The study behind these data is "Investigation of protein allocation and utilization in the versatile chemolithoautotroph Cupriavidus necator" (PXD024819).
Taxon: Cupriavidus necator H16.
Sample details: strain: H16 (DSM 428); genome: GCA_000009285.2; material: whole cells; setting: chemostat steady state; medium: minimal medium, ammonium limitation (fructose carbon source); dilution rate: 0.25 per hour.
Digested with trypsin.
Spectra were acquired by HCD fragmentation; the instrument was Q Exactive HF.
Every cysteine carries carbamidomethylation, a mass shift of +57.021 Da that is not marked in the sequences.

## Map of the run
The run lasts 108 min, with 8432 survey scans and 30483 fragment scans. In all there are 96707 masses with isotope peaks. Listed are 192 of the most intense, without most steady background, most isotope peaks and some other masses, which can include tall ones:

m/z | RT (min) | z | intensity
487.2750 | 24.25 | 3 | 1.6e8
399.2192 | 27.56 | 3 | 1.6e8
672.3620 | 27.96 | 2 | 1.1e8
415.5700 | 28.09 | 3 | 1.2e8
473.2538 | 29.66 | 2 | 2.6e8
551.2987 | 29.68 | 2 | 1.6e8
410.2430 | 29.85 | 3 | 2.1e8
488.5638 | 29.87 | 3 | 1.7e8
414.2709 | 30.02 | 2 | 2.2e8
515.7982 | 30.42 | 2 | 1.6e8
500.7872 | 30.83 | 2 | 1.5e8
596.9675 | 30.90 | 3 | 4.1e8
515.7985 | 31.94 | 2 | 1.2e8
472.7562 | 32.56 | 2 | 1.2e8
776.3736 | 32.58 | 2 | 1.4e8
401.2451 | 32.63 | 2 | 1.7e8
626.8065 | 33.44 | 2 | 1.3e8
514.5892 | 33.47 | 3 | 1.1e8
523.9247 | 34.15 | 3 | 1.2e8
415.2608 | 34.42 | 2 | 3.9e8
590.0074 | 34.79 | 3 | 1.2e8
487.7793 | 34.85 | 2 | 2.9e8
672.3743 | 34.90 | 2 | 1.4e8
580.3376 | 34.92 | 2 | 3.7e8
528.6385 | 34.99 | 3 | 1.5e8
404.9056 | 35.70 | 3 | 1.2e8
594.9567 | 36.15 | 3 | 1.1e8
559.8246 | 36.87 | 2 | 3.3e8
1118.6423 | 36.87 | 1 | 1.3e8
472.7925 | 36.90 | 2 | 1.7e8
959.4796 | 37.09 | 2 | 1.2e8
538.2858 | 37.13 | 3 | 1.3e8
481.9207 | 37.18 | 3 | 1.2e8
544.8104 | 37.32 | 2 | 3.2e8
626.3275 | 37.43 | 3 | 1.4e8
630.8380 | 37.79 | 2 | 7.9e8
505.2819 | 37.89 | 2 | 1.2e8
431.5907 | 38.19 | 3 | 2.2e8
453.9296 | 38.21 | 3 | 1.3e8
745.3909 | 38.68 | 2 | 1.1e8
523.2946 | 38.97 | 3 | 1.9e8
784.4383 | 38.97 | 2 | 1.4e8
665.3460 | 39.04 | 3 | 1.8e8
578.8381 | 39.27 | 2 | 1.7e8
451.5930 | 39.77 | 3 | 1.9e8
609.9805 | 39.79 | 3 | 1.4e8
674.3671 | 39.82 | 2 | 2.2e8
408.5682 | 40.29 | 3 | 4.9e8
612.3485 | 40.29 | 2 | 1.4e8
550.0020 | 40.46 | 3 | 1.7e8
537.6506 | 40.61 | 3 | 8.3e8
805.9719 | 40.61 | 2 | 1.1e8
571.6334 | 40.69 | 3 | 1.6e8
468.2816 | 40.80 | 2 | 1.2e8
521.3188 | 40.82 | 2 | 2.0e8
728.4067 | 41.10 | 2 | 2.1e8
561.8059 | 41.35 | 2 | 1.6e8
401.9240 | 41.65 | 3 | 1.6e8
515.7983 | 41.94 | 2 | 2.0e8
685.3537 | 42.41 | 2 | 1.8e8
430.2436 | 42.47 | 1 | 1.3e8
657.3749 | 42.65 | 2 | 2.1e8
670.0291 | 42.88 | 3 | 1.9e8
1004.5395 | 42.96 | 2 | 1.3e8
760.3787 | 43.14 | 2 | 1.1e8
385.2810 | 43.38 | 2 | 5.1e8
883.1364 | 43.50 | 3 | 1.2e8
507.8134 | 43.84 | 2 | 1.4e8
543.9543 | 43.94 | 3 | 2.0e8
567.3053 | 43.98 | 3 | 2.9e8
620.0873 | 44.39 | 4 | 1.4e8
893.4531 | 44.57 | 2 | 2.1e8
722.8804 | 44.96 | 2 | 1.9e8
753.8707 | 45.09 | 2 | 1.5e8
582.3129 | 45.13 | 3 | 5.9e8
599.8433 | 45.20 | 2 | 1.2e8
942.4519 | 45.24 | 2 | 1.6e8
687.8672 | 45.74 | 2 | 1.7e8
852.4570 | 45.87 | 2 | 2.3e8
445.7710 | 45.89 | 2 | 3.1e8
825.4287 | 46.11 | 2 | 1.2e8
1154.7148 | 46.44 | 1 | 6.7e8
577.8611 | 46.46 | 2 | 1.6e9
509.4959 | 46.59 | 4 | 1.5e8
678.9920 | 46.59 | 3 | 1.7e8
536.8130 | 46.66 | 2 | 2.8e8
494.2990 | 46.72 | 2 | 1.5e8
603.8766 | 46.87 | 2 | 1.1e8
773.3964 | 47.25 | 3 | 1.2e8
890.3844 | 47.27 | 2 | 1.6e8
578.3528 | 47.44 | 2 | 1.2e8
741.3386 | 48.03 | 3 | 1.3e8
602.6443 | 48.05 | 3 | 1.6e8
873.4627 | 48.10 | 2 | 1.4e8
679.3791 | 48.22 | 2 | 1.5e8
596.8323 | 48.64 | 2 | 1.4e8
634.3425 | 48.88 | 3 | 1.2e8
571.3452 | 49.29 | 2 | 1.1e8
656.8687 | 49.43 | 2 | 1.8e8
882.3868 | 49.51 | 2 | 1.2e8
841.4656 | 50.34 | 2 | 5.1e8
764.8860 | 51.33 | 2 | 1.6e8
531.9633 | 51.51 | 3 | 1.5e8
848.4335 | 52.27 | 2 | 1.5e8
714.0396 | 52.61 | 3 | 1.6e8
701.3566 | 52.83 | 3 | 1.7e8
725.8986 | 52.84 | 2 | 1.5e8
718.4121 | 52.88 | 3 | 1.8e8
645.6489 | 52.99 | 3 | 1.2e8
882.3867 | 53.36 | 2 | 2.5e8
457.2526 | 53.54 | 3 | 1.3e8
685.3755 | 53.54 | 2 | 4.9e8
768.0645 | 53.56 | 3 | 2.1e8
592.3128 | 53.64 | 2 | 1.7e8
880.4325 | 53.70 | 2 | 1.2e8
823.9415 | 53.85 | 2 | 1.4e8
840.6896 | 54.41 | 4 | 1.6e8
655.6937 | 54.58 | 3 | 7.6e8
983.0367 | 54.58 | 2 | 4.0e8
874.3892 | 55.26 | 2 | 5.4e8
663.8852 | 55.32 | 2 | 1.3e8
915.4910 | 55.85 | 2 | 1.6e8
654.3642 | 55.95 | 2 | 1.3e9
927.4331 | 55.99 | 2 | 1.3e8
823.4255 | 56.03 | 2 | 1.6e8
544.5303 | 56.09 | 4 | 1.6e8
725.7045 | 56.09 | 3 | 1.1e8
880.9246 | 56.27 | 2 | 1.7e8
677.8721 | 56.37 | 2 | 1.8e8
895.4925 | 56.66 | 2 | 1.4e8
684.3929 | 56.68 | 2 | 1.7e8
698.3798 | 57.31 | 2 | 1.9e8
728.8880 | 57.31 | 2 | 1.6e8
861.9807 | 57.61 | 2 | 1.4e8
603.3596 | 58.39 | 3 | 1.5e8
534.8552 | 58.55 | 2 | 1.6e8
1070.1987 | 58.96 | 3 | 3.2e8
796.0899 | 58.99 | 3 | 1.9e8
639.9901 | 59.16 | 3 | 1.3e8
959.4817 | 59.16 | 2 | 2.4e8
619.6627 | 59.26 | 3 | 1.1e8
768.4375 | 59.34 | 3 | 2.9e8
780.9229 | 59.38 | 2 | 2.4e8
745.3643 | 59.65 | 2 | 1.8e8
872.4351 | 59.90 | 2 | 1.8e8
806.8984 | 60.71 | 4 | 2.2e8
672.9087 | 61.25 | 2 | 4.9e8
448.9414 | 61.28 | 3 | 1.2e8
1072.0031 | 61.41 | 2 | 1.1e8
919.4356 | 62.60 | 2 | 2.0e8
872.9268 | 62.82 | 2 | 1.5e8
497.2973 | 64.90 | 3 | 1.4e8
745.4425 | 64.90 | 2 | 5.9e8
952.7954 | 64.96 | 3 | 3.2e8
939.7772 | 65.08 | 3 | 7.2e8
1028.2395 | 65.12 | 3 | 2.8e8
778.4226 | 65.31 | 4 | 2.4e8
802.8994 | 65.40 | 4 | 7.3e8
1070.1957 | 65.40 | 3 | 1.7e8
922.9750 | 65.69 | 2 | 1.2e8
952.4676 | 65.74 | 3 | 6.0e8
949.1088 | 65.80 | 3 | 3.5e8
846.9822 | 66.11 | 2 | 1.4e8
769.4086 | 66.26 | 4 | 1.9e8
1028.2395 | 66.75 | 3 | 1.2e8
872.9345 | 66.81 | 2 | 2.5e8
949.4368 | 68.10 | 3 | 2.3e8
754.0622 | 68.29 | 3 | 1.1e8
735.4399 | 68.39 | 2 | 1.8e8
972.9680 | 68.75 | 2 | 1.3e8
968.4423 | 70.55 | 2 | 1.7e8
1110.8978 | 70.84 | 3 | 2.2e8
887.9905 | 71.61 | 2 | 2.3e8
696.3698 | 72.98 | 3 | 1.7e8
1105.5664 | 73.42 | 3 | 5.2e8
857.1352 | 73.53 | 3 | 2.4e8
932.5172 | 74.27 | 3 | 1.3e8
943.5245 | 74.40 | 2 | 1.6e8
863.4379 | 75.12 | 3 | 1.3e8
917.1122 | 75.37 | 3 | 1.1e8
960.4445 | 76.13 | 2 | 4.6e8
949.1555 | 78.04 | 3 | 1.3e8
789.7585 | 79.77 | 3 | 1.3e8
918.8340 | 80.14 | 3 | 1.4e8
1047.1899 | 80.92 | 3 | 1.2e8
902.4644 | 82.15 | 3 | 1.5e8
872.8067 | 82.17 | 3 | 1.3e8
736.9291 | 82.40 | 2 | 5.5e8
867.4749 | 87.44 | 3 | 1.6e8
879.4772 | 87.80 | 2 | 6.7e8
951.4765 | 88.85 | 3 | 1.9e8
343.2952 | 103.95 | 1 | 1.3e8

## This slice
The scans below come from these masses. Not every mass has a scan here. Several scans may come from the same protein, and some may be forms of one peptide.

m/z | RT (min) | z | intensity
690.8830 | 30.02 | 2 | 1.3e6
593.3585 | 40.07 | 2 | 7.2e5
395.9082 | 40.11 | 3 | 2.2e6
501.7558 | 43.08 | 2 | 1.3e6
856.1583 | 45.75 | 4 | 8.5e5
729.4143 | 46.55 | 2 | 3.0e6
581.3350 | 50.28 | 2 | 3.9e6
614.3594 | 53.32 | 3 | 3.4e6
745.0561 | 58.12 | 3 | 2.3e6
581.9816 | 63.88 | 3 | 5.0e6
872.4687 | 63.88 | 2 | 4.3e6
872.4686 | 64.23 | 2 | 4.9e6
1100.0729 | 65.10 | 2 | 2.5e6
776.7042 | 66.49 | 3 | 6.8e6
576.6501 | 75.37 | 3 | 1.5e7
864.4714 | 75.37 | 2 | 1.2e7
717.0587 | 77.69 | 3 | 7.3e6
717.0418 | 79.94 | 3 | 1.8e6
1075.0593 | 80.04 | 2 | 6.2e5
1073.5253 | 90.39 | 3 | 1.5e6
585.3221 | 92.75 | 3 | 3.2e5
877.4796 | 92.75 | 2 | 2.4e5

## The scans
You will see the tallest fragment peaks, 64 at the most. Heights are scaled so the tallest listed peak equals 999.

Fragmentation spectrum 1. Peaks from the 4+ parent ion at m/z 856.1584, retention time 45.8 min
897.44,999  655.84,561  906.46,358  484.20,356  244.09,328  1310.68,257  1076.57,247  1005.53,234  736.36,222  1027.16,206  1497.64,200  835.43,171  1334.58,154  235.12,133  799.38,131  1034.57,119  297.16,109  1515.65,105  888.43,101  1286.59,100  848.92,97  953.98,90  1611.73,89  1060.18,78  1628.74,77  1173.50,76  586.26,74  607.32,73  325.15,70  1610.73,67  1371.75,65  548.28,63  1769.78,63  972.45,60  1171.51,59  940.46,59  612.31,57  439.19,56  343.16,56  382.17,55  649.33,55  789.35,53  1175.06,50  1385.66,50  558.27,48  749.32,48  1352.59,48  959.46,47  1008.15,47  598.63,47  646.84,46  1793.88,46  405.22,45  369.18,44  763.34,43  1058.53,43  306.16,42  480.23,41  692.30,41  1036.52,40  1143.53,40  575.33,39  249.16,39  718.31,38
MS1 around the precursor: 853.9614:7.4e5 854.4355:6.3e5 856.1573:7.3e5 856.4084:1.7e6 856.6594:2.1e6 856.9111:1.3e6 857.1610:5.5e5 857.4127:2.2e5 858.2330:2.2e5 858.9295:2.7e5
First choice: ENVGGFYVAHDYYIPVGDDPHAVAVSTGTNTR
Est. probability: 0.99
Other possibilities: n/a
Protein: Isocitrate dehydrogenase [NAD] (icd3, Q0K2G7)
Interpreted peaks: int(PH) at 235.12; b2 at 244.09; int(PHA) at 306.16; b3-H2O at 325.15; b3 at 343.16; int(PVGD) at 369.18; b4-H2O at 382.17; int(PHAV) at 405.22; b5-H2O at 439.19; int(PVGDD) at 484.20; y5 at 548.28; int(PHAVAV) at 575.33; b6-H2O at 586.26; y18(3+) at 598.63; y12(2+) at 607.32; y13-H2O(2+) at 646.84; y6 at 649.33; y13(2+) at 655.84; y7 at 736.36; b7-H2O at 749.32; y16(2+) at 799.38; y8 at 835.43; y17(2+) at 848.92; y18(2+) at 897.44; y9 at 906.46; y19(2+) at 953.98; y10 at 1005.53; y28(3+) at 1008.15; y29(3+) at 1027.16; y30(3+) at 1060.18; y11 at 1076.57; b11-H2O at 1171.51; y13 at 1310.68; b12-H2O at 1334.58; b12 at 1352.59; b13-H2O at 1497.64; b13 at 1515.65; b14-H2O at 1610.73; b14-H2O isotope at 1611.73; b14 at 1628.74; y18 at 1793.88

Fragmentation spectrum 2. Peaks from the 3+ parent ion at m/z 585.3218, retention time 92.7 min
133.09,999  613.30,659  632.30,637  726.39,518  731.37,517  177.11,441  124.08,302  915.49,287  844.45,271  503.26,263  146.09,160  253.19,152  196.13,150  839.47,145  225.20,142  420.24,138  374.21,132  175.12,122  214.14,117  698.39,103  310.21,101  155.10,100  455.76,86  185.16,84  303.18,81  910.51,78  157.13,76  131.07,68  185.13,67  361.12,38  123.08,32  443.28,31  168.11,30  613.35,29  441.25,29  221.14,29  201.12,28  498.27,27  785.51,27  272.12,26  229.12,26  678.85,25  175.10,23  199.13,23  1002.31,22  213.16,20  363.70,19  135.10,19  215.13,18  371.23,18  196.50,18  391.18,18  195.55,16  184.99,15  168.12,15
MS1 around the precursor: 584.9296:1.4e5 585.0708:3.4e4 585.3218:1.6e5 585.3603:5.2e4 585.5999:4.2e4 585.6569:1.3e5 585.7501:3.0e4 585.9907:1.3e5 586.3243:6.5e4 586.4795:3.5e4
First choice: [Delta:H(2)C(2)]-ILGMGDILALVEEAQR
Est. probability: 0.85
Other possibilities: none of these (prob. 0.15)
Protein: Signal recognition particle protein (ffh, Q0K6Q5)
Interpreted peaks: int(LA-CO) at 157.13; y1 at 175.12; int(LA) at 185.13; int(LV-CO) at 185.16; int(DI-CO) at 201.12; int(LV) at 213.16; a2 at 225.20; int(DI) at 229.12; b2 at 253.19; y2 at 303.18; b3 at 310.21; int(GMGD) at 361.12; y3 at 374.21; b4 at 441.25; b5 at 498.27; y4 at 503.26; b6 at 613.30; y5 at 632.30; a7 at 698.39; b7 at 726.39; y6 at 731.37; b8 at 839.47; y7 at 844.45; b9 at 910.51; y8 at 915.49

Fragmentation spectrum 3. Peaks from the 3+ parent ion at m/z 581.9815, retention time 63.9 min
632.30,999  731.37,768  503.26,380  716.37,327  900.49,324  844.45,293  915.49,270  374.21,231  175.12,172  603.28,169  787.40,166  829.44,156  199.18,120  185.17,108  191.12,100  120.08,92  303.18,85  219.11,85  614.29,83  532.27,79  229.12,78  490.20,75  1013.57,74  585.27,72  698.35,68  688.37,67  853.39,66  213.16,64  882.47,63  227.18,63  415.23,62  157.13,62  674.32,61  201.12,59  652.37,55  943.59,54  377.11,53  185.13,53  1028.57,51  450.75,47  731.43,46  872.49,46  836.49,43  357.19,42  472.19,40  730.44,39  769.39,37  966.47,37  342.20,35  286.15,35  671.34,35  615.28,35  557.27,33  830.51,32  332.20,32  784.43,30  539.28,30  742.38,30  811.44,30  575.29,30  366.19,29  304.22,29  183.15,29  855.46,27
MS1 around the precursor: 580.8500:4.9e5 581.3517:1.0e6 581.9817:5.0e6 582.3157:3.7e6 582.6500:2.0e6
Relative to scan 2, the neutral mass is about 10.02 Da lighter. Shared peaks include scan 2's y1, y2, y3, y4, y5, y6, y7 and y8. Shifted by that mass: that scan's b6 to 603.28, b7 to 716.37, b8 to 829.44, b9 to 900.49.
First choice: ILGM[Oxidation]GDILALVEEAQR
Est. probability: 0.99
Other possibilities: n/a
Protein: Signal recognition particle protein (ffh, Q0K6Q5)
Interpreted peaks: int(LA-CO) at 157.13; y1 at 175.12; int(LA) at 185.13; int(LV-CO) at 185.17; a2 at 199.18; int(DI-CO) at 201.12; int(LV) at 213.16; b2 at 227.18; int(DI) at 229.12; y2-NH3 at 286.15; y2 at 303.18; int(DIL) at 342.20; y3-NH3 at 357.19; y6(2+) at 366.19; y3 at 374.21; int(GM[Oxidation]GD) at 377.11; y4 at 503.26; b6-CH4SO at 539.28; a6 at 575.29; b6-H2O at 585.27; b6 at 603.28; y5-H2O at 614.29; y5-NH3 at 615.28; y5 at 632.30; b7-CH4SO at 652.37; a7 at 688.37; b7-H2O at 698.35; b7 at 716.37; y6 at 731.37; b8-H2O at 811.44; b8 at 829.44; b9-CH4SO at 836.49; y7 at 844.45; a9 at 872.49; b9-H2O at 882.47; b9 at 900.49; y8 at 915.49; b10 at 1013.57; y9 at 1028.57

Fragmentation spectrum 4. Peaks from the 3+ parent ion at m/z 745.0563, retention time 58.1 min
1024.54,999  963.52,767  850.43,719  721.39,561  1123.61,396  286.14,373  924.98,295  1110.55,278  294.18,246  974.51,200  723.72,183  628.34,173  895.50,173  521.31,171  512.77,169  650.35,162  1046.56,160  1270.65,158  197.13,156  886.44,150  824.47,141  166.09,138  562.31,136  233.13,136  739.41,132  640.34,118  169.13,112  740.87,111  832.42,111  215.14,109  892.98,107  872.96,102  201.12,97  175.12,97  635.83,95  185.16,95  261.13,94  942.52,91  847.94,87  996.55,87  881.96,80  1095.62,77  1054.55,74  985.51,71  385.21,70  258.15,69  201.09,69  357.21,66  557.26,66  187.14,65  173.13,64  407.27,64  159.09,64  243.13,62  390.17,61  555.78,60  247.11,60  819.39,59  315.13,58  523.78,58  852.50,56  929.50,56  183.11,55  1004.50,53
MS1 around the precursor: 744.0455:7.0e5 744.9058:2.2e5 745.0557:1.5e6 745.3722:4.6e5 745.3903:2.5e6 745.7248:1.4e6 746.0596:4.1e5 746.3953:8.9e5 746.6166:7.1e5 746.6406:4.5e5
First choice: GDLVSRPVAEVM[Oxidation]LEAENLFK
Est. probability: 0.99
Other possibilities: n/a
Protein: Ribosomal protein uS12 methylthiotransferase RimO (rimO, Q0KBP2)
Interpreted peaks: int(PV-CO) at 169.13; int(PV) at 197.13; int(AE) at 201.09; int(LE-CO) at 215.14; int(M[Oxidation]L-CO) at 233.13; int(LE) at 243.13; int(VM[Oxidation]) at 247.11; a3 at 258.15; int(M[Oxidation]L) at 261.13; b3 at 286.14; y2 at 294.18; int(AEN) at 315.13; a4 at 357.21; b4 at 385.21; int(M[Oxidation]LE) at 390.17; y3 at 407.27; b10(2+) at 512.77; y4 at 521.31; y9-CH4SO(2+) at 523.78; y9(2+) at 555.78; b11(2+) at 562.31; b6 at 628.34; b12(2+) at 635.83; y5 at 650.35; y6 at 721.39; p-CH4SO(3+) at 723.72; b8 at 824.47; y7-H2O at 832.42; y7 at 850.43; y15-NH3(2+) at 872.96; y16-CH4SO(2+) at 892.98; b9 at 895.50; y16(2+) at 924.98; y17-CH4SO(2+) at 942.52; y8 at 963.52; y17(2+) at 974.51; a10 at 996.55; b10 at 1024.54; y9-CH4SO at 1046.56; a11 at 1095.62; y9 at 1110.55; b11 at 1123.61; b12 at 1270.65

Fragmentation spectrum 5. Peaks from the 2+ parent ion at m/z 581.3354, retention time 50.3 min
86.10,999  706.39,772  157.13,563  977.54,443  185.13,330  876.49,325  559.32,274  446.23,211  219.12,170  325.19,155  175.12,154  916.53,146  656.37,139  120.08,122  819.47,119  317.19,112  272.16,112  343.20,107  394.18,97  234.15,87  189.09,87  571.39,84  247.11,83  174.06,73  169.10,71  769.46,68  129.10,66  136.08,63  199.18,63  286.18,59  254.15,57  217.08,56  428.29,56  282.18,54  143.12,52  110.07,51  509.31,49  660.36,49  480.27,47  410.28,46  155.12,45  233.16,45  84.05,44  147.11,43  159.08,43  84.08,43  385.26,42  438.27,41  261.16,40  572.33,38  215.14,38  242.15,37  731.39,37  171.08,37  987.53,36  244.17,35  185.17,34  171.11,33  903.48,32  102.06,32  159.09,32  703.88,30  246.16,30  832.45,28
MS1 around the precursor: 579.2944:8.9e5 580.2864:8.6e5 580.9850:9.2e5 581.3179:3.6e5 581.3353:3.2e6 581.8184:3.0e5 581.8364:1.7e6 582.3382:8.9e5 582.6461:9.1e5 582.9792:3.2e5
First choice: ALTGIFLEAAR
Est. probability: 0.99
Other possibilities: n/a
Protein: Isocitrate dehydrogenase [NAD] (icd3, Q0K2G7)
Interpreted peaks: imm. E-H2O at 84.05; imm. L/I at 86.10; imm. E at 102.06; imm. F at 120.08; int(GI-CO) at 143.12; a2 at 157.13; int(TG) at 159.08; int(GI) at 171.11; y1 at 175.12; b2 at 185.13; int(LT) at 215.14; int(IF-CO) at 233.16; y2 at 246.16; int(LTG-H2O) at 254.15; int(IF) at 261.16; int(LTG) at 272.16; b3 at 286.18; y3 at 317.19; b4-H2O at 325.19; b4 at 343.20; b5-H2O at 438.27; y4 at 446.23; y9-H2O(2+) at 480.27; y5 at 559.32; p-H2O(2+) at 572.33; y6 at 706.39; y7 at 819.47; y8 at 876.49; y9 at 977.54
Likely interfering peptide: M[Oxidation]VFIGVDLPR/2 at m/z 581.82, with b2 at 247.11; y3 at 385.26; b3 at 394.18; y6 at 656.37; y7 at 769.46; y8 at 916.53

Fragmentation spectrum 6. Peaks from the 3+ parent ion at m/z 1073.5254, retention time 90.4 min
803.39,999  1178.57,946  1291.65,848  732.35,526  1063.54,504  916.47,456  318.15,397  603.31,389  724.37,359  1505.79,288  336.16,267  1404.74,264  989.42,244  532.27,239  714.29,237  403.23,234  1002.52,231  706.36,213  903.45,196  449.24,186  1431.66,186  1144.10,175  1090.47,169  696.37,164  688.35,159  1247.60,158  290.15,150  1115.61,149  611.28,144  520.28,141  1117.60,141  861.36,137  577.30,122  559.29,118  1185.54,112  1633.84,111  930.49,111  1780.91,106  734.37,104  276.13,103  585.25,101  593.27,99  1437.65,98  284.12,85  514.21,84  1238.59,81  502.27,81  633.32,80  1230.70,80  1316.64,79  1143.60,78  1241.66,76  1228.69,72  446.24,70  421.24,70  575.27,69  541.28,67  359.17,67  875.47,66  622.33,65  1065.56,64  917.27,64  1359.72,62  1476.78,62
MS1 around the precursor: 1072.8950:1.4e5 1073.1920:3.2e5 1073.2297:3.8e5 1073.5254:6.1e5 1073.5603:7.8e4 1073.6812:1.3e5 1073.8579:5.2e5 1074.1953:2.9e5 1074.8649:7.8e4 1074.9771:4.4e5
First choice: STFIAGFPGETEAEFQTLLDFIAEAELDR isolated at M+1
Est. probability: 0.99
Other possibilities: n/a
Protein: Ribosomal protein uS12 methylthiotransferase RimO (rimO, Q0KBP2)
Interpreted peaks: int(FQ) at 276.13; int(PGE) at 284.12; y2 at 290.15; b3-H2O at 318.15; b3 at 336.16; int(GFPG) at 359.17; y3 at 403.23; a4 at 421.24; b4 at 449.24; b5-H2O at 502.27; int(PGETE) at 514.21; b5 at 520.28; y4 at 532.27; b6-H2O at 559.29; b6 at 577.30; int(PGETEA) at 585.25; y5 at 603.31; a7 at 696.37; b7-H2O at 706.36; b7 at 724.37; y6 at 732.35; y7 at 803.39; y8 at 916.47; y9 at 1063.54; y10 at 1178.57; y22-H2O(2+) at 1238.59; y22(2+) at 1247.60; y11 at 1291.65; y12 at 1404.74; b14 at 1437.65; y13 at 1505.79; y14 at 1633.84; y15 at 1780.91

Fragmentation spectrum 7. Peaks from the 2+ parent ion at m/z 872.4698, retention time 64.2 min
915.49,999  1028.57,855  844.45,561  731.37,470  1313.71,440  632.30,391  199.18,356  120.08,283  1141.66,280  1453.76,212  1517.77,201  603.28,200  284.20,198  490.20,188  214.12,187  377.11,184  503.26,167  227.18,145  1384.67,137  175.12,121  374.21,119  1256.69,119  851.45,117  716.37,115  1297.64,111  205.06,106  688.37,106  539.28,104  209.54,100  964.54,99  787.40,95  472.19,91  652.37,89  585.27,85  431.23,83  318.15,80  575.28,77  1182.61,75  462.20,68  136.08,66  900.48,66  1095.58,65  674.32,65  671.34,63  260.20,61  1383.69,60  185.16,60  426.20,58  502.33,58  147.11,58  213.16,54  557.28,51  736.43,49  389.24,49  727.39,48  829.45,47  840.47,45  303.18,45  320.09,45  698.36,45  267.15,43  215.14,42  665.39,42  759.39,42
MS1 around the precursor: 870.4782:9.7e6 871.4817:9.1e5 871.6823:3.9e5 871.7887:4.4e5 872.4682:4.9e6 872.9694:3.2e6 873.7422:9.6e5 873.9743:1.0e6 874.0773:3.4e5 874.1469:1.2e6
The same neutral mass as scan 3, in a different charge state and at about the same time. The peaks in common include scan 3's y2, y3, y4, y5, y6, y7, y8 and y9.
First choice: ILGM[Oxidation]GDILALVEEAQR
Est. probability: 0.99
Other possibilities: n/a
Protein: Signal recognition particle protein (ffh, Q0K6Q5)
Interpreted peaks: y1 at 175.12; int(LV-CO) at 185.16; a2 at 199.18; int(GM[Oxidation]) at 205.06; int(LV) at 213.16; b2 at 227.18; b3 at 284.20; y2 at 303.18; int(LGM[Oxidation]) at 318.15; int(M[Oxidation]GD) at 320.09; y3 at 374.21; int(GM[Oxidation]GD) at 377.11; b4 at 431.23; y4 at 503.26; b6-CH4SO at 539.28; a6 at 575.28; b6-H2O at 585.27; b6 at 603.28; y5 at 632.30; b7-CH4SO at 652.37; a7 at 688.37; b7-H2O at 698.36; b7 at 716.37; y14-CH4SO(2+) at 727.39; y6 at 731.37; y14(2+) at 759.39; b8 at 829.45; p-CH4SO(2+) at 840.47; y7 at 844.45; b9 at 900.48; y8 at 915.49; y9 at 1028.57; y10 at 1141.66; y11 at 1256.69; y12 at 1313.71; y14-CH4SO at 1453.76; y14 at 1517.77

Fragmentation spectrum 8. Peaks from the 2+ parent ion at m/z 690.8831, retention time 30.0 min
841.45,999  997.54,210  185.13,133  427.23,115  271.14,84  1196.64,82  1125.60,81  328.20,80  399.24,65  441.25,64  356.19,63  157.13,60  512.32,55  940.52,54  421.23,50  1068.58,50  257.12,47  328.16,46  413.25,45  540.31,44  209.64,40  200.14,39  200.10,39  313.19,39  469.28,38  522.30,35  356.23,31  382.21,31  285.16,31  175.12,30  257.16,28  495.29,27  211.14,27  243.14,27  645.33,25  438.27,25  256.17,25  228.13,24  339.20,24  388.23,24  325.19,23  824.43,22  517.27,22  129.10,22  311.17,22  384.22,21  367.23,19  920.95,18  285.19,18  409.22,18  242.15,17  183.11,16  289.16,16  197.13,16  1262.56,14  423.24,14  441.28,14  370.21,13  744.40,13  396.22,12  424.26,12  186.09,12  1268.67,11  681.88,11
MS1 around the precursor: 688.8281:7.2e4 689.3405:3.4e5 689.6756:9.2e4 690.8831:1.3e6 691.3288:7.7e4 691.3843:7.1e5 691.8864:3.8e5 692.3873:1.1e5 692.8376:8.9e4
First choice: IAAGAGVPVQEVNR
Est. probability: 0.99
Other possibilities: n/a
Protein: Signal recognition particle protein (ffh, Q0K6Q5)
Interpreted peaks: a2 at 157.13; y1 at 175.12; b2 at 185.13; int(GAG) at 186.09; int(VP) at 197.13; int(AAG) at 200.10; int(VQ-CO) at 200.14; int(VQ) at 228.13; b3 at 256.17; int(AGAG) at 257.12; int(AAGA) at 271.14; int(GAGV) at 285.16; a4 at 285.19; y2 at 289.16; b4 at 313.19; int(PVQ) at 325.19; a5 at 356.23; b5 at 384.22; y3 at 388.23; a6 at 413.25; y7(2+) at 421.23; b6-H2O at 423.24; int(VPVQ) at 424.26; b6 at 441.25; a7 at 512.32; y4 at 517.27; b7-H2O at 522.30; b7 at 540.31; y5 at 645.33; p-H2O(2+) at 681.88; y6 at 744.40; y7-NH3 at 824.43; y7 at 841.45; y8 at 940.52; y9 at 997.54; y10 at 1068.58; y11 at 1125.60; y12 at 1196.64

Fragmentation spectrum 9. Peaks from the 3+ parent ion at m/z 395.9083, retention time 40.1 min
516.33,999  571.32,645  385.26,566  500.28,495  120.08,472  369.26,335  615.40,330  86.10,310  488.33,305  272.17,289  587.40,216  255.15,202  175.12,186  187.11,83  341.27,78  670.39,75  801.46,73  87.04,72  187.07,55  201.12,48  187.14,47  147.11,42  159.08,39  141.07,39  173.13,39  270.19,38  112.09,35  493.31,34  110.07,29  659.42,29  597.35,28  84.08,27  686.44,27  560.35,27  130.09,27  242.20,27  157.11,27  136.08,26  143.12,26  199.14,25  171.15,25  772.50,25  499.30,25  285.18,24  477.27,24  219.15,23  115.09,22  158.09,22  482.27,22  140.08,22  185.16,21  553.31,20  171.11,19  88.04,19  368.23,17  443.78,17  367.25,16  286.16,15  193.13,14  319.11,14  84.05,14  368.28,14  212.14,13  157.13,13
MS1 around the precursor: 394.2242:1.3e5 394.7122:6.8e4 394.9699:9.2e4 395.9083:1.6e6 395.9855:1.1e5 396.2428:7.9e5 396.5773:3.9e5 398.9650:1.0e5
First choice: RIVFVADLPR
Est. probability: 0.99
Other possibilities: n/a
Protein: Acyl-CoA synthetase (H16_B0174, Q0K4U9)
Interpreted peaks: imm. L/I at 86.10; imm. D at 88.04; imm. R-NH3 at 112.09; imm. F at 120.08; int(VA-CO) at 143.12; y1-H2O at 157.11; y1-NH3 at 158.09; int(AD-CO) at 159.08; int(VA) at 171.11; y1 at 175.12; int(AD) at 187.07; y3(2+) at 193.13; a2 at 242.20; y2-NH3 at 255.15; b2 at 270.19; y2 at 272.17; y5(2+) at 286.16; a3 at 341.27; y3-H2O at 367.25; y3-NH3 at 368.23; b3 at 369.26; y3 at 385.26; y4-H2O at 482.27; a4 at 488.33; b4-NH3 at 499.30; y4 at 500.28; b4 at 516.33; y5-H2O at 553.31; y5 at 571.32; a5 at 587.40; b5 at 615.40; y6 at 670.39; b6 at 686.44; b7 at 801.46

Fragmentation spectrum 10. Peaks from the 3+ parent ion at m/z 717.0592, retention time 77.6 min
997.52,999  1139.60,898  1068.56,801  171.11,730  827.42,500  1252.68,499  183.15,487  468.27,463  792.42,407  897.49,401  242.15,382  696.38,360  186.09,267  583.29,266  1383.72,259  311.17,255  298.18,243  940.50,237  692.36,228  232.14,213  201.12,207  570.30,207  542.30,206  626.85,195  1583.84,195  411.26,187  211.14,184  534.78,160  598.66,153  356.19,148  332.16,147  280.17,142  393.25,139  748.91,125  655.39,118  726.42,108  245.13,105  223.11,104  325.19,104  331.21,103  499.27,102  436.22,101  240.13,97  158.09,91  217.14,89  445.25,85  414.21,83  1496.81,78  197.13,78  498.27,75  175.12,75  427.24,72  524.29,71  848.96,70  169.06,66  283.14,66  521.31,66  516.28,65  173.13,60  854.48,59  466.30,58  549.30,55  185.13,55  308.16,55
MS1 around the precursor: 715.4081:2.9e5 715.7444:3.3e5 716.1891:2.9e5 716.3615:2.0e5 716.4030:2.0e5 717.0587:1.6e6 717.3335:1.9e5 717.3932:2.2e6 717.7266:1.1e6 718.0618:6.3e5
First choice: GIANPISLMLAAGLMLDHVGR
Est. probability: 0.99
Other possibilities: n/a
Protein: Isocitrate dehydrogenase [NAD] (icd3, Q0K2G7)
Interpreted peaks: y1-NH3 at 158.09; b2 at 171.11; int(IS-CO) at 173.13; y1 at 175.12; int(PI-CO) at 183.15; int(IA) at 185.13; int(AN) at 186.09; int(IS) at 201.12; int(PI) at 211.14; int(LM-CO) at 217.14; y2 at 232.14; b3 at 242.15; int(LM) at 245.13; int(PIS-H2O) at 280.17; int(ANP) at 283.14; int(PIS) at 298.18; int(NPI) at 325.19; y3 at 331.21; int(SLM) at 332.16; b4 at 356.19; int(PISL) at 411.26; y7(2+) at 414.21; b5-NH3 at 436.22; int(ISLM) at 445.25; y4 at 468.27; y9(2+) at 499.27; y10(2+) at 534.78; int(PISLM) at 542.30; b6-NH3 at 549.30; y11(2+) at 570.30; y5 at 583.29; y12(2+) at 626.85; int(PISLML) at 655.39; y13(2+) at 692.36; y6 at 696.38; y14(2+) at 748.91; y15(2+) at 792.42; y7 at 827.42; y16(2+) at 848.96; b9 at 897.49; y8 at 940.50; y9 at 997.52; y10 at 1068.56; y11 at 1139.60; y12 at 1252.68; y13 at 1383.72; y14 at 1496.81; y15 at 1583.84

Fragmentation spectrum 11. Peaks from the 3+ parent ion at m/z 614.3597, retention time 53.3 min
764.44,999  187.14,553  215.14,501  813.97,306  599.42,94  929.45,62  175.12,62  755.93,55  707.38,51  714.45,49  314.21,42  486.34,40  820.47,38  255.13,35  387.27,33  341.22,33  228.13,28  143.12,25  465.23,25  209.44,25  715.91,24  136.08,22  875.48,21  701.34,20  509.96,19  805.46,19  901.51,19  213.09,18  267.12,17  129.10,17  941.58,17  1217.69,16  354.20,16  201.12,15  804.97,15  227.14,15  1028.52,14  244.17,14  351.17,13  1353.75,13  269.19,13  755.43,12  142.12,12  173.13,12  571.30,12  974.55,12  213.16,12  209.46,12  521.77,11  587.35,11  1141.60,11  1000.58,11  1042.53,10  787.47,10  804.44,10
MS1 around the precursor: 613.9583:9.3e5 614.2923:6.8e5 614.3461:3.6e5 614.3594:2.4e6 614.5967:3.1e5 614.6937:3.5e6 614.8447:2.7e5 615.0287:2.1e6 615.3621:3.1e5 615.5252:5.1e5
First choice: TLVPGRFENIDLVLVR
Est. probability: 0.99
Other possibilities: n/a
Protein: Isocitrate dehydrogenase [NAD] (icd3, Q0K2G7)
Interpreted peaks: y1 at 175.12; a2 at 187.14; int(LV) at 213.16; b2 at 215.14; b3 at 314.21; y3 at 387.27; y4 at 486.34; y13(3+) at 509.96; y5 at 599.42; int(PGRFEN) at 701.34; y6 at 714.45; y12(2+) at 715.91; y13-H2O(2+) at 755.43; y13-NH3(2+) at 755.93; y13(2+) at 764.44; y14-H2O(2+) at 804.97; y14-NH3(2+) at 805.46; y14(2+) at 813.97; y8 at 941.58; y10 at 1217.69
Likely interfering peptide: LNVNTVADLLR/2 at m/z 614.36, with b2 at 228.13; y5 at 587.35; y7 at 787.47; y8 at 901.51; y9 at 1000.58

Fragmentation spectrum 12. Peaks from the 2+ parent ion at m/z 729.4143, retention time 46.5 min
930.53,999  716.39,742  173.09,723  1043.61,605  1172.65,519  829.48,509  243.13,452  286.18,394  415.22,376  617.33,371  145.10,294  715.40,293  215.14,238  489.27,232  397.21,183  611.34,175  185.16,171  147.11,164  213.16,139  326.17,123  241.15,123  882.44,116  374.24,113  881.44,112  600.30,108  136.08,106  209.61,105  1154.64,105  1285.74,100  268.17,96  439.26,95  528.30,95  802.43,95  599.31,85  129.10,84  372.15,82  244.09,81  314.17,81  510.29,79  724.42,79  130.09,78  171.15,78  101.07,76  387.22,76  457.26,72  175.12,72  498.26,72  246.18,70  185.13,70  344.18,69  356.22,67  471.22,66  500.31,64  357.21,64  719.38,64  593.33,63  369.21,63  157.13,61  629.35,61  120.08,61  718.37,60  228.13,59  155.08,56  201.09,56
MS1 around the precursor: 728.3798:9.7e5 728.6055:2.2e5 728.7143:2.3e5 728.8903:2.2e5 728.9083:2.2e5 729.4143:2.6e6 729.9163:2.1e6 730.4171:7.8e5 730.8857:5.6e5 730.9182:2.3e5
First choice: TAIELTLVQDQVK
Est. probability: 0.99
Other possibilities: n/a
Protein: Isocitrate dehydrogenase [NAD] (icd3, Q0K2G7)
Interpreted peaks: imm. Q at 101.07; y1-H2O at 129.10; y1-NH3 at 130.09; a2 at 145.10; y1 at 147.11; b2-H2O at 155.08; int(AI-CO) at 157.13; b2 at 173.09; int(AI) at 185.13; int(LV-CO) at 185.16; int(LV) at 213.16; int(LT) at 215.14; int(VQ) at 228.13; int(IE) at 243.13; int(QD) at 244.09; y2 at 246.18; b3-H2O at 268.17; b3 at 286.18; int(AIE) at 314.17; int(ELT-H2O) at 326.17; int(ELT) at 344.18; int(IEL) at 356.22; y3-NH3 at 357.21; int(QDQ) at 372.15; y3 at 374.24; a4 at 387.22; b4-H2O at 397.21; b4 at 415.22; int(IELT) at 457.26; int(VQDQ) at 471.22; y4 at 489.27; a5 at 500.31; b5-H2O at 510.29; b5 at 528.30; y5-H2O at 599.31; y5-NH3 at 600.30; b6-H2O at 611.34; y5 at 617.33; b6 at 629.35; y6 at 716.39; b7-H2O at 724.42; y7 at 829.48; y8 at 930.53; y9 at 1043.61; y10-H2O at 1154.64; y10 at 1172.65; y11 at 1285.74

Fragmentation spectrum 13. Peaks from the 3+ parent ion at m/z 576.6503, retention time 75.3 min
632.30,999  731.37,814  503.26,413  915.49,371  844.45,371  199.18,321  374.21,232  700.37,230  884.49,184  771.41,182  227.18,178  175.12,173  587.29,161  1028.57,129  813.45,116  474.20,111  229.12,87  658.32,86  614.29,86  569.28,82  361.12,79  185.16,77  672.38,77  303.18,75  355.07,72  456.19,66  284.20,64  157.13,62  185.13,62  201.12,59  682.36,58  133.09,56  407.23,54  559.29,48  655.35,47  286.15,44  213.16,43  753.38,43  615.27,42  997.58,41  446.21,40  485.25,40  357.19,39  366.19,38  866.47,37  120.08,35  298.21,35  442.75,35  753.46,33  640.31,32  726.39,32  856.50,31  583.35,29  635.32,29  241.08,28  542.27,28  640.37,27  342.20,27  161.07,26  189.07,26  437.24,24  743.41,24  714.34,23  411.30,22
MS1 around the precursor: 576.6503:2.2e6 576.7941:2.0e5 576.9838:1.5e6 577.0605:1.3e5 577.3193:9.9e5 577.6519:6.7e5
Relative to scan 3, this peptide measures about 15.99 Da lighter. Recurring here: scan 3's y3, y4, y5, y6, y6(2+), y7, y8 and y9. Shifted by that mass: scan 3's b6 to 587.29, b7 to 700.37, b8 to 813.45, b9 to 884.49, b10 to 997.58.
First choice: ILGMGDILALVEEAQR
Est. probability: 0.99
Other possibilities: n/a
Protein: Signal recognition particle protein (ffh, Q0K6Q5)
Interpreted peaks: int(LA-CO) at 157.13; int(GM-CO) at 161.07; y1 at 175.12; int(LA) at 185.13; int(LV-CO) at 185.16; int(GM) at 189.07; a2 at 199.18; int(DI-CO) at 201.12; int(LV) at 213.16; b2 at 227.18; int(DI) at 229.12; b3 at 284.20; y2-NH3 at 286.15; int(ILA) at 298.21; y2 at 303.18; int(DIL) at 342.20; y3-NH3 at 357.19; int(GMGD) at 361.12; y6(2+) at 366.19; y3 at 374.21; int(ILAL) at 411.30; y4-H2O at 485.25; y4 at 503.26; a6 at 559.29; b6-H2O at 569.28; b6 at 587.29; y5-H2O at 614.29; y5-NH3 at 615.27; y5 at 632.30; a7 at 672.38; b7-H2O at 682.36; b7 at 700.37; y6-NH3 at 714.34; y6 at 731.37; b8 at 813.45; y7 at 844.45; a9 at 856.50; b9 at 884.49; y8 at 915.49; b10 at 997.58; y9 at 1028.57

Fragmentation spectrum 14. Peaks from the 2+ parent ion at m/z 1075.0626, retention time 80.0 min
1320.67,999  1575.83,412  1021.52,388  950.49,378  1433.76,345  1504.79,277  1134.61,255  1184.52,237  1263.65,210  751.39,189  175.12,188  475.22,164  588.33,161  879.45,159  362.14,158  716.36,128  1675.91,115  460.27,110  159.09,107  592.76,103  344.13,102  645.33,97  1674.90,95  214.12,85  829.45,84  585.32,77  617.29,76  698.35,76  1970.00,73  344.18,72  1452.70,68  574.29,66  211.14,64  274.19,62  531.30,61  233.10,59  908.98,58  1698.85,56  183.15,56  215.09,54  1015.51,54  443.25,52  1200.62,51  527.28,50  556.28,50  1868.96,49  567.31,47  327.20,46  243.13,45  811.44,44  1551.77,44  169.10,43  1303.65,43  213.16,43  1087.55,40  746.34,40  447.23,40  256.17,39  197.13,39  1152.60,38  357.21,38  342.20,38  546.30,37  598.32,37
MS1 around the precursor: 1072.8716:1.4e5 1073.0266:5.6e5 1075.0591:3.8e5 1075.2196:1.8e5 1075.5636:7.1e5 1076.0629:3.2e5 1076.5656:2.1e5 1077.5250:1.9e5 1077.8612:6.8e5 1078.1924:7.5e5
First choice: MTELVAALGELAAQYGAWVR
Est. probability: 0.99
Other possibilities: n/a
Protein: Ribosomal protein uS12 methylthiotransferase RimO (rimO, Q0KBP2)
Interpreted peaks: imm. W at 159.09; y1 at 175.12; int(LV) at 213.16; b2-H2O at 215.09; b2 at 233.10; int(EL) at 243.13; int(AAL) at 256.17; y2 at 274.19; int(ELV) at 342.20; b3-H2O at 344.13; int(TEL) at 344.18; b3 at 362.14; int(TELV) at 443.25; a4 at 447.23; y3 at 460.27; b4 at 475.22; y4 at 531.30; a5 at 546.30; b5-H2O at 556.28; b5 at 574.29; y5 at 588.33; b6 at 645.33; b7-H2O at 698.35; b7 at 716.36; y6 at 751.39; b8-H2O at 811.44; b8 at 829.45; y7 at 879.45; y8 at 950.49; b10 at 1015.51; y9 at 1021.52; y10 at 1134.61; y11 at 1263.65; y12-NH3 at 1303.65; y12 at 1320.67; y13 at 1433.76; y14 at 1504.79; y15 at 1575.83; y16 at 1674.90; y16 isotope at 1675.91

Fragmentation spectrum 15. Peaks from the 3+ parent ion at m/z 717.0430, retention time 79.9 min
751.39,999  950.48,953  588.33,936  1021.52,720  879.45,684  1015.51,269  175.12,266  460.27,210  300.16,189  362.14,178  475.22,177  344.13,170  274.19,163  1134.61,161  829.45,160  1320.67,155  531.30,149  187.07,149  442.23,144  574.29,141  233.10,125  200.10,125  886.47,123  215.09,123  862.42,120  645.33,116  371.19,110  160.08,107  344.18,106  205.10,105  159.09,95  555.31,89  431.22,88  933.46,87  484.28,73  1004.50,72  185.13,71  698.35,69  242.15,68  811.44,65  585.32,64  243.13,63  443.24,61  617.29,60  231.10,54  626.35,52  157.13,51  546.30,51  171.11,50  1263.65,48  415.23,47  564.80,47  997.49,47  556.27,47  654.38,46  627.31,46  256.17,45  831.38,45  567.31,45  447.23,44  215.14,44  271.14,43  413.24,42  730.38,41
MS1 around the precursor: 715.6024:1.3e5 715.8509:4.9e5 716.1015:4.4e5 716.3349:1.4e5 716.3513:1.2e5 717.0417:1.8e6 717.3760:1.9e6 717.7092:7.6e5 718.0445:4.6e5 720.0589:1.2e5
The same neutral mass as scan 14, at another charge and at about the same time. The peaks in common include scan 14's y5, y6, y7, y8, y9, y10, y11 and y12.
First choice: MTELVAALGELAAQYGAWVR
Est. probability: 0.99
Other possibilities: n/a
Protein: Ribosomal protein uS12 methylthiotransferase RimO (rimO, Q0KBP2)
Interpreted peaks: int(AL-CO) at 157.13; imm. W at 159.09; int(VA) at 171.11; y1 at 175.12; int(AL) at 185.13; int(GE) at 187.07; int(AQ) at 200.10; a2 at 205.10; b2-H2O at 215.09; int(EL-CO) at 215.14; int(TE) at 231.10; b2 at 233.10; int(VAA) at 242.15; int(EL) at 243.13; int(AAL) at 256.17; int(AAQ) at 271.14; y2 at 274.19; int(LGE) at 300.16; b3-H2O at 344.13; int(TEL) at 344.18; b3 at 362.14; int(ALGE) at 371.19; int(ELVA) at 413.24; y3-NH3 at 443.24; a4 at 447.23; y3 at 460.27; b4 at 475.22; y4 at 531.30; b5-H2O at 556.27; b5 at 574.29; y5 at 588.33; b6-H2O at 627.31; b6 at 645.33; y6 at 751.39; b8-H2O at 811.44; b8 at 829.45; y7-NH3 at 862.42; y7 at 879.45; b9 at 886.47; y8-NH3 at 933.46; y8 at 950.48; b10-H2O at 997.49; y9-NH3 at 1004.50; b10 at 1015.51; y9 at 1021.52; y10 at 1134.61; y11 at 1263.65; y12 at 1320.67

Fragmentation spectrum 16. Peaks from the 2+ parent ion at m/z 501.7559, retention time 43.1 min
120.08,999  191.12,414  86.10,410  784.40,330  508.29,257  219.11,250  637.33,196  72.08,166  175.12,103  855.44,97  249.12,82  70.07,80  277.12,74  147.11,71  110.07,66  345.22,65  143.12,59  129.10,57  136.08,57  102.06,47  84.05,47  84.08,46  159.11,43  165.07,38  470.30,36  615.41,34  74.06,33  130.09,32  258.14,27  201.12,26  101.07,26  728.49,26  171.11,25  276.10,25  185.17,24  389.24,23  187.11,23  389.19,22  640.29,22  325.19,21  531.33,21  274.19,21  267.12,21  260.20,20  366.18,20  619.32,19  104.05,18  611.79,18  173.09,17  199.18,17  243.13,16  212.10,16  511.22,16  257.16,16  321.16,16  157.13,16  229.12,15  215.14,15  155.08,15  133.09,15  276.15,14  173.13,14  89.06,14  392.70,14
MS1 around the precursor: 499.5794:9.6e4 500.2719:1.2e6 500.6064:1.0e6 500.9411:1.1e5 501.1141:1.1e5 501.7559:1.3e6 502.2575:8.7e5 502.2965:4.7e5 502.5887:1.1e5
First choice: FAFEYAVR
Est. probability: 0.99
Other possibilities: n/a
Protein: Isocitrate dehydrogenase [NAD] (icd3, Q0K2G7)
Interpreted peaks: imm. V at 72.08; imm. E-H2O at 84.05; imm. E at 102.06; imm. F at 120.08; imm. Y at 136.08; int(AV-CO) at 143.12; int(AV) at 171.11; y1 at 175.12; a2 at 191.12; b2 at 219.11; int(FE-CO) at 249.12; y2-NH3 at 257.16; y2 at 274.19; int(FE) at 277.12; y3 at 345.22; b3 at 366.18; y6(2+) at 392.70; y4 at 508.29; int(AFEY) at 511.22; y5-H2O at 619.32; y5 at 637.33; y6 at 784.40; y7 at 855.44
Likely interfering peptide: M[Oxidation]QIILLEK/2 at m/z 502.30, with y1 at 147.11; b2 at 276.10; y2 at 276.15; b3 at 389.19; y3 at 389.24; y5 at 615.41; y6 at 728.49

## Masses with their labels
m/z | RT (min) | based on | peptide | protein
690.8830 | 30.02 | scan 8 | IAAGAGVPVQEVNR | ffh
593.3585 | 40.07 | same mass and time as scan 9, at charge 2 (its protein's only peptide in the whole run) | RIVFVADLPR | Acyl-CoA synthetase (Q0K4U9) (rests on one peptide)
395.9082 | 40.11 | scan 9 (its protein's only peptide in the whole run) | RIVFVADLPR | Acyl-CoA synthetase (Q0K4U9) (rests on one peptide)
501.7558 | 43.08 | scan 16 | FAFEYAVR | icd3
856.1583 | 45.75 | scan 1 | ENVGGFYVAHDYYIPVGDDPHAVAVSTGTNTR | icd3
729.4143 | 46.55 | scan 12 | TAIELTLVQDQVK | icd3
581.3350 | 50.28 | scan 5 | ALTGIFLEAAR | icd3
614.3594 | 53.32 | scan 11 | TLVPGRFENIDLVLVR | icd3
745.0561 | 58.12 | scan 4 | GDLVSRPVAEVM[Oxidation]LEAENLFK | rimO
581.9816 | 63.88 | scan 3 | ILGM[Oxidation]GDILALVEEAQR | ffh
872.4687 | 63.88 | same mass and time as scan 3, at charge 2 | ILGM[Oxidation]GDILALVEEAQR | ffh
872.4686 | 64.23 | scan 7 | ILGM[Oxidation]GDILALVEEAQR | ffh
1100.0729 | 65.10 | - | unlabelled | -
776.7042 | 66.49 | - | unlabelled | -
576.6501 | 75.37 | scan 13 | ILGMGDILALVEEAQR | ffh
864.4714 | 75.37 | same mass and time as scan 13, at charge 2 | ILGMGDILALVEEAQR | ffh
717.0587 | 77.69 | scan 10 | GIANPISLMLAAGLMLDHVGR | icd3
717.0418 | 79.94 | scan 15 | MTELVAALGELAAQYGAWVR | rimO
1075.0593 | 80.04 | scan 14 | MTELVAALGELAAQYGAWVR | rimO
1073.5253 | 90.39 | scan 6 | STFIAGFPGETEAEFQTLLDFIAEAELDR isolated at M+1 | rimO
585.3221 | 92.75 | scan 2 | [Delta:H(2)C(2)]-ILGMGDILALVEEAQR | ffh
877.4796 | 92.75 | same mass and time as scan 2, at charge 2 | [Delta:H(2)C(2)]-ILGMGDILALVEEAQR | ffh

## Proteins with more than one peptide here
- Scans 1, 5, 10, 11, 12 and 16: 6 peptides of Isocitrate dehydrogenase [NAD] (icd3, Q0K2G7). These scans cover residues 106-153, 162-169, 186-196, 280-300 and 309-321 of its 346 residues.
- Scans 2, 3, 7, 8 and 13: 2 peptides of Signal recognition particle protein (ffh, Q0K6Q5). These scans cover residues 302-317 and 411-424 of its 464 residues.
- Scans 4, 6, 14 and 15: 3 peptides of Ribosomal protein uS12 methylthiotransferase RimO (rimO, Q0KBP2). These scans cover residues 159-178, 214-233 and 301-329 of its 443 residues.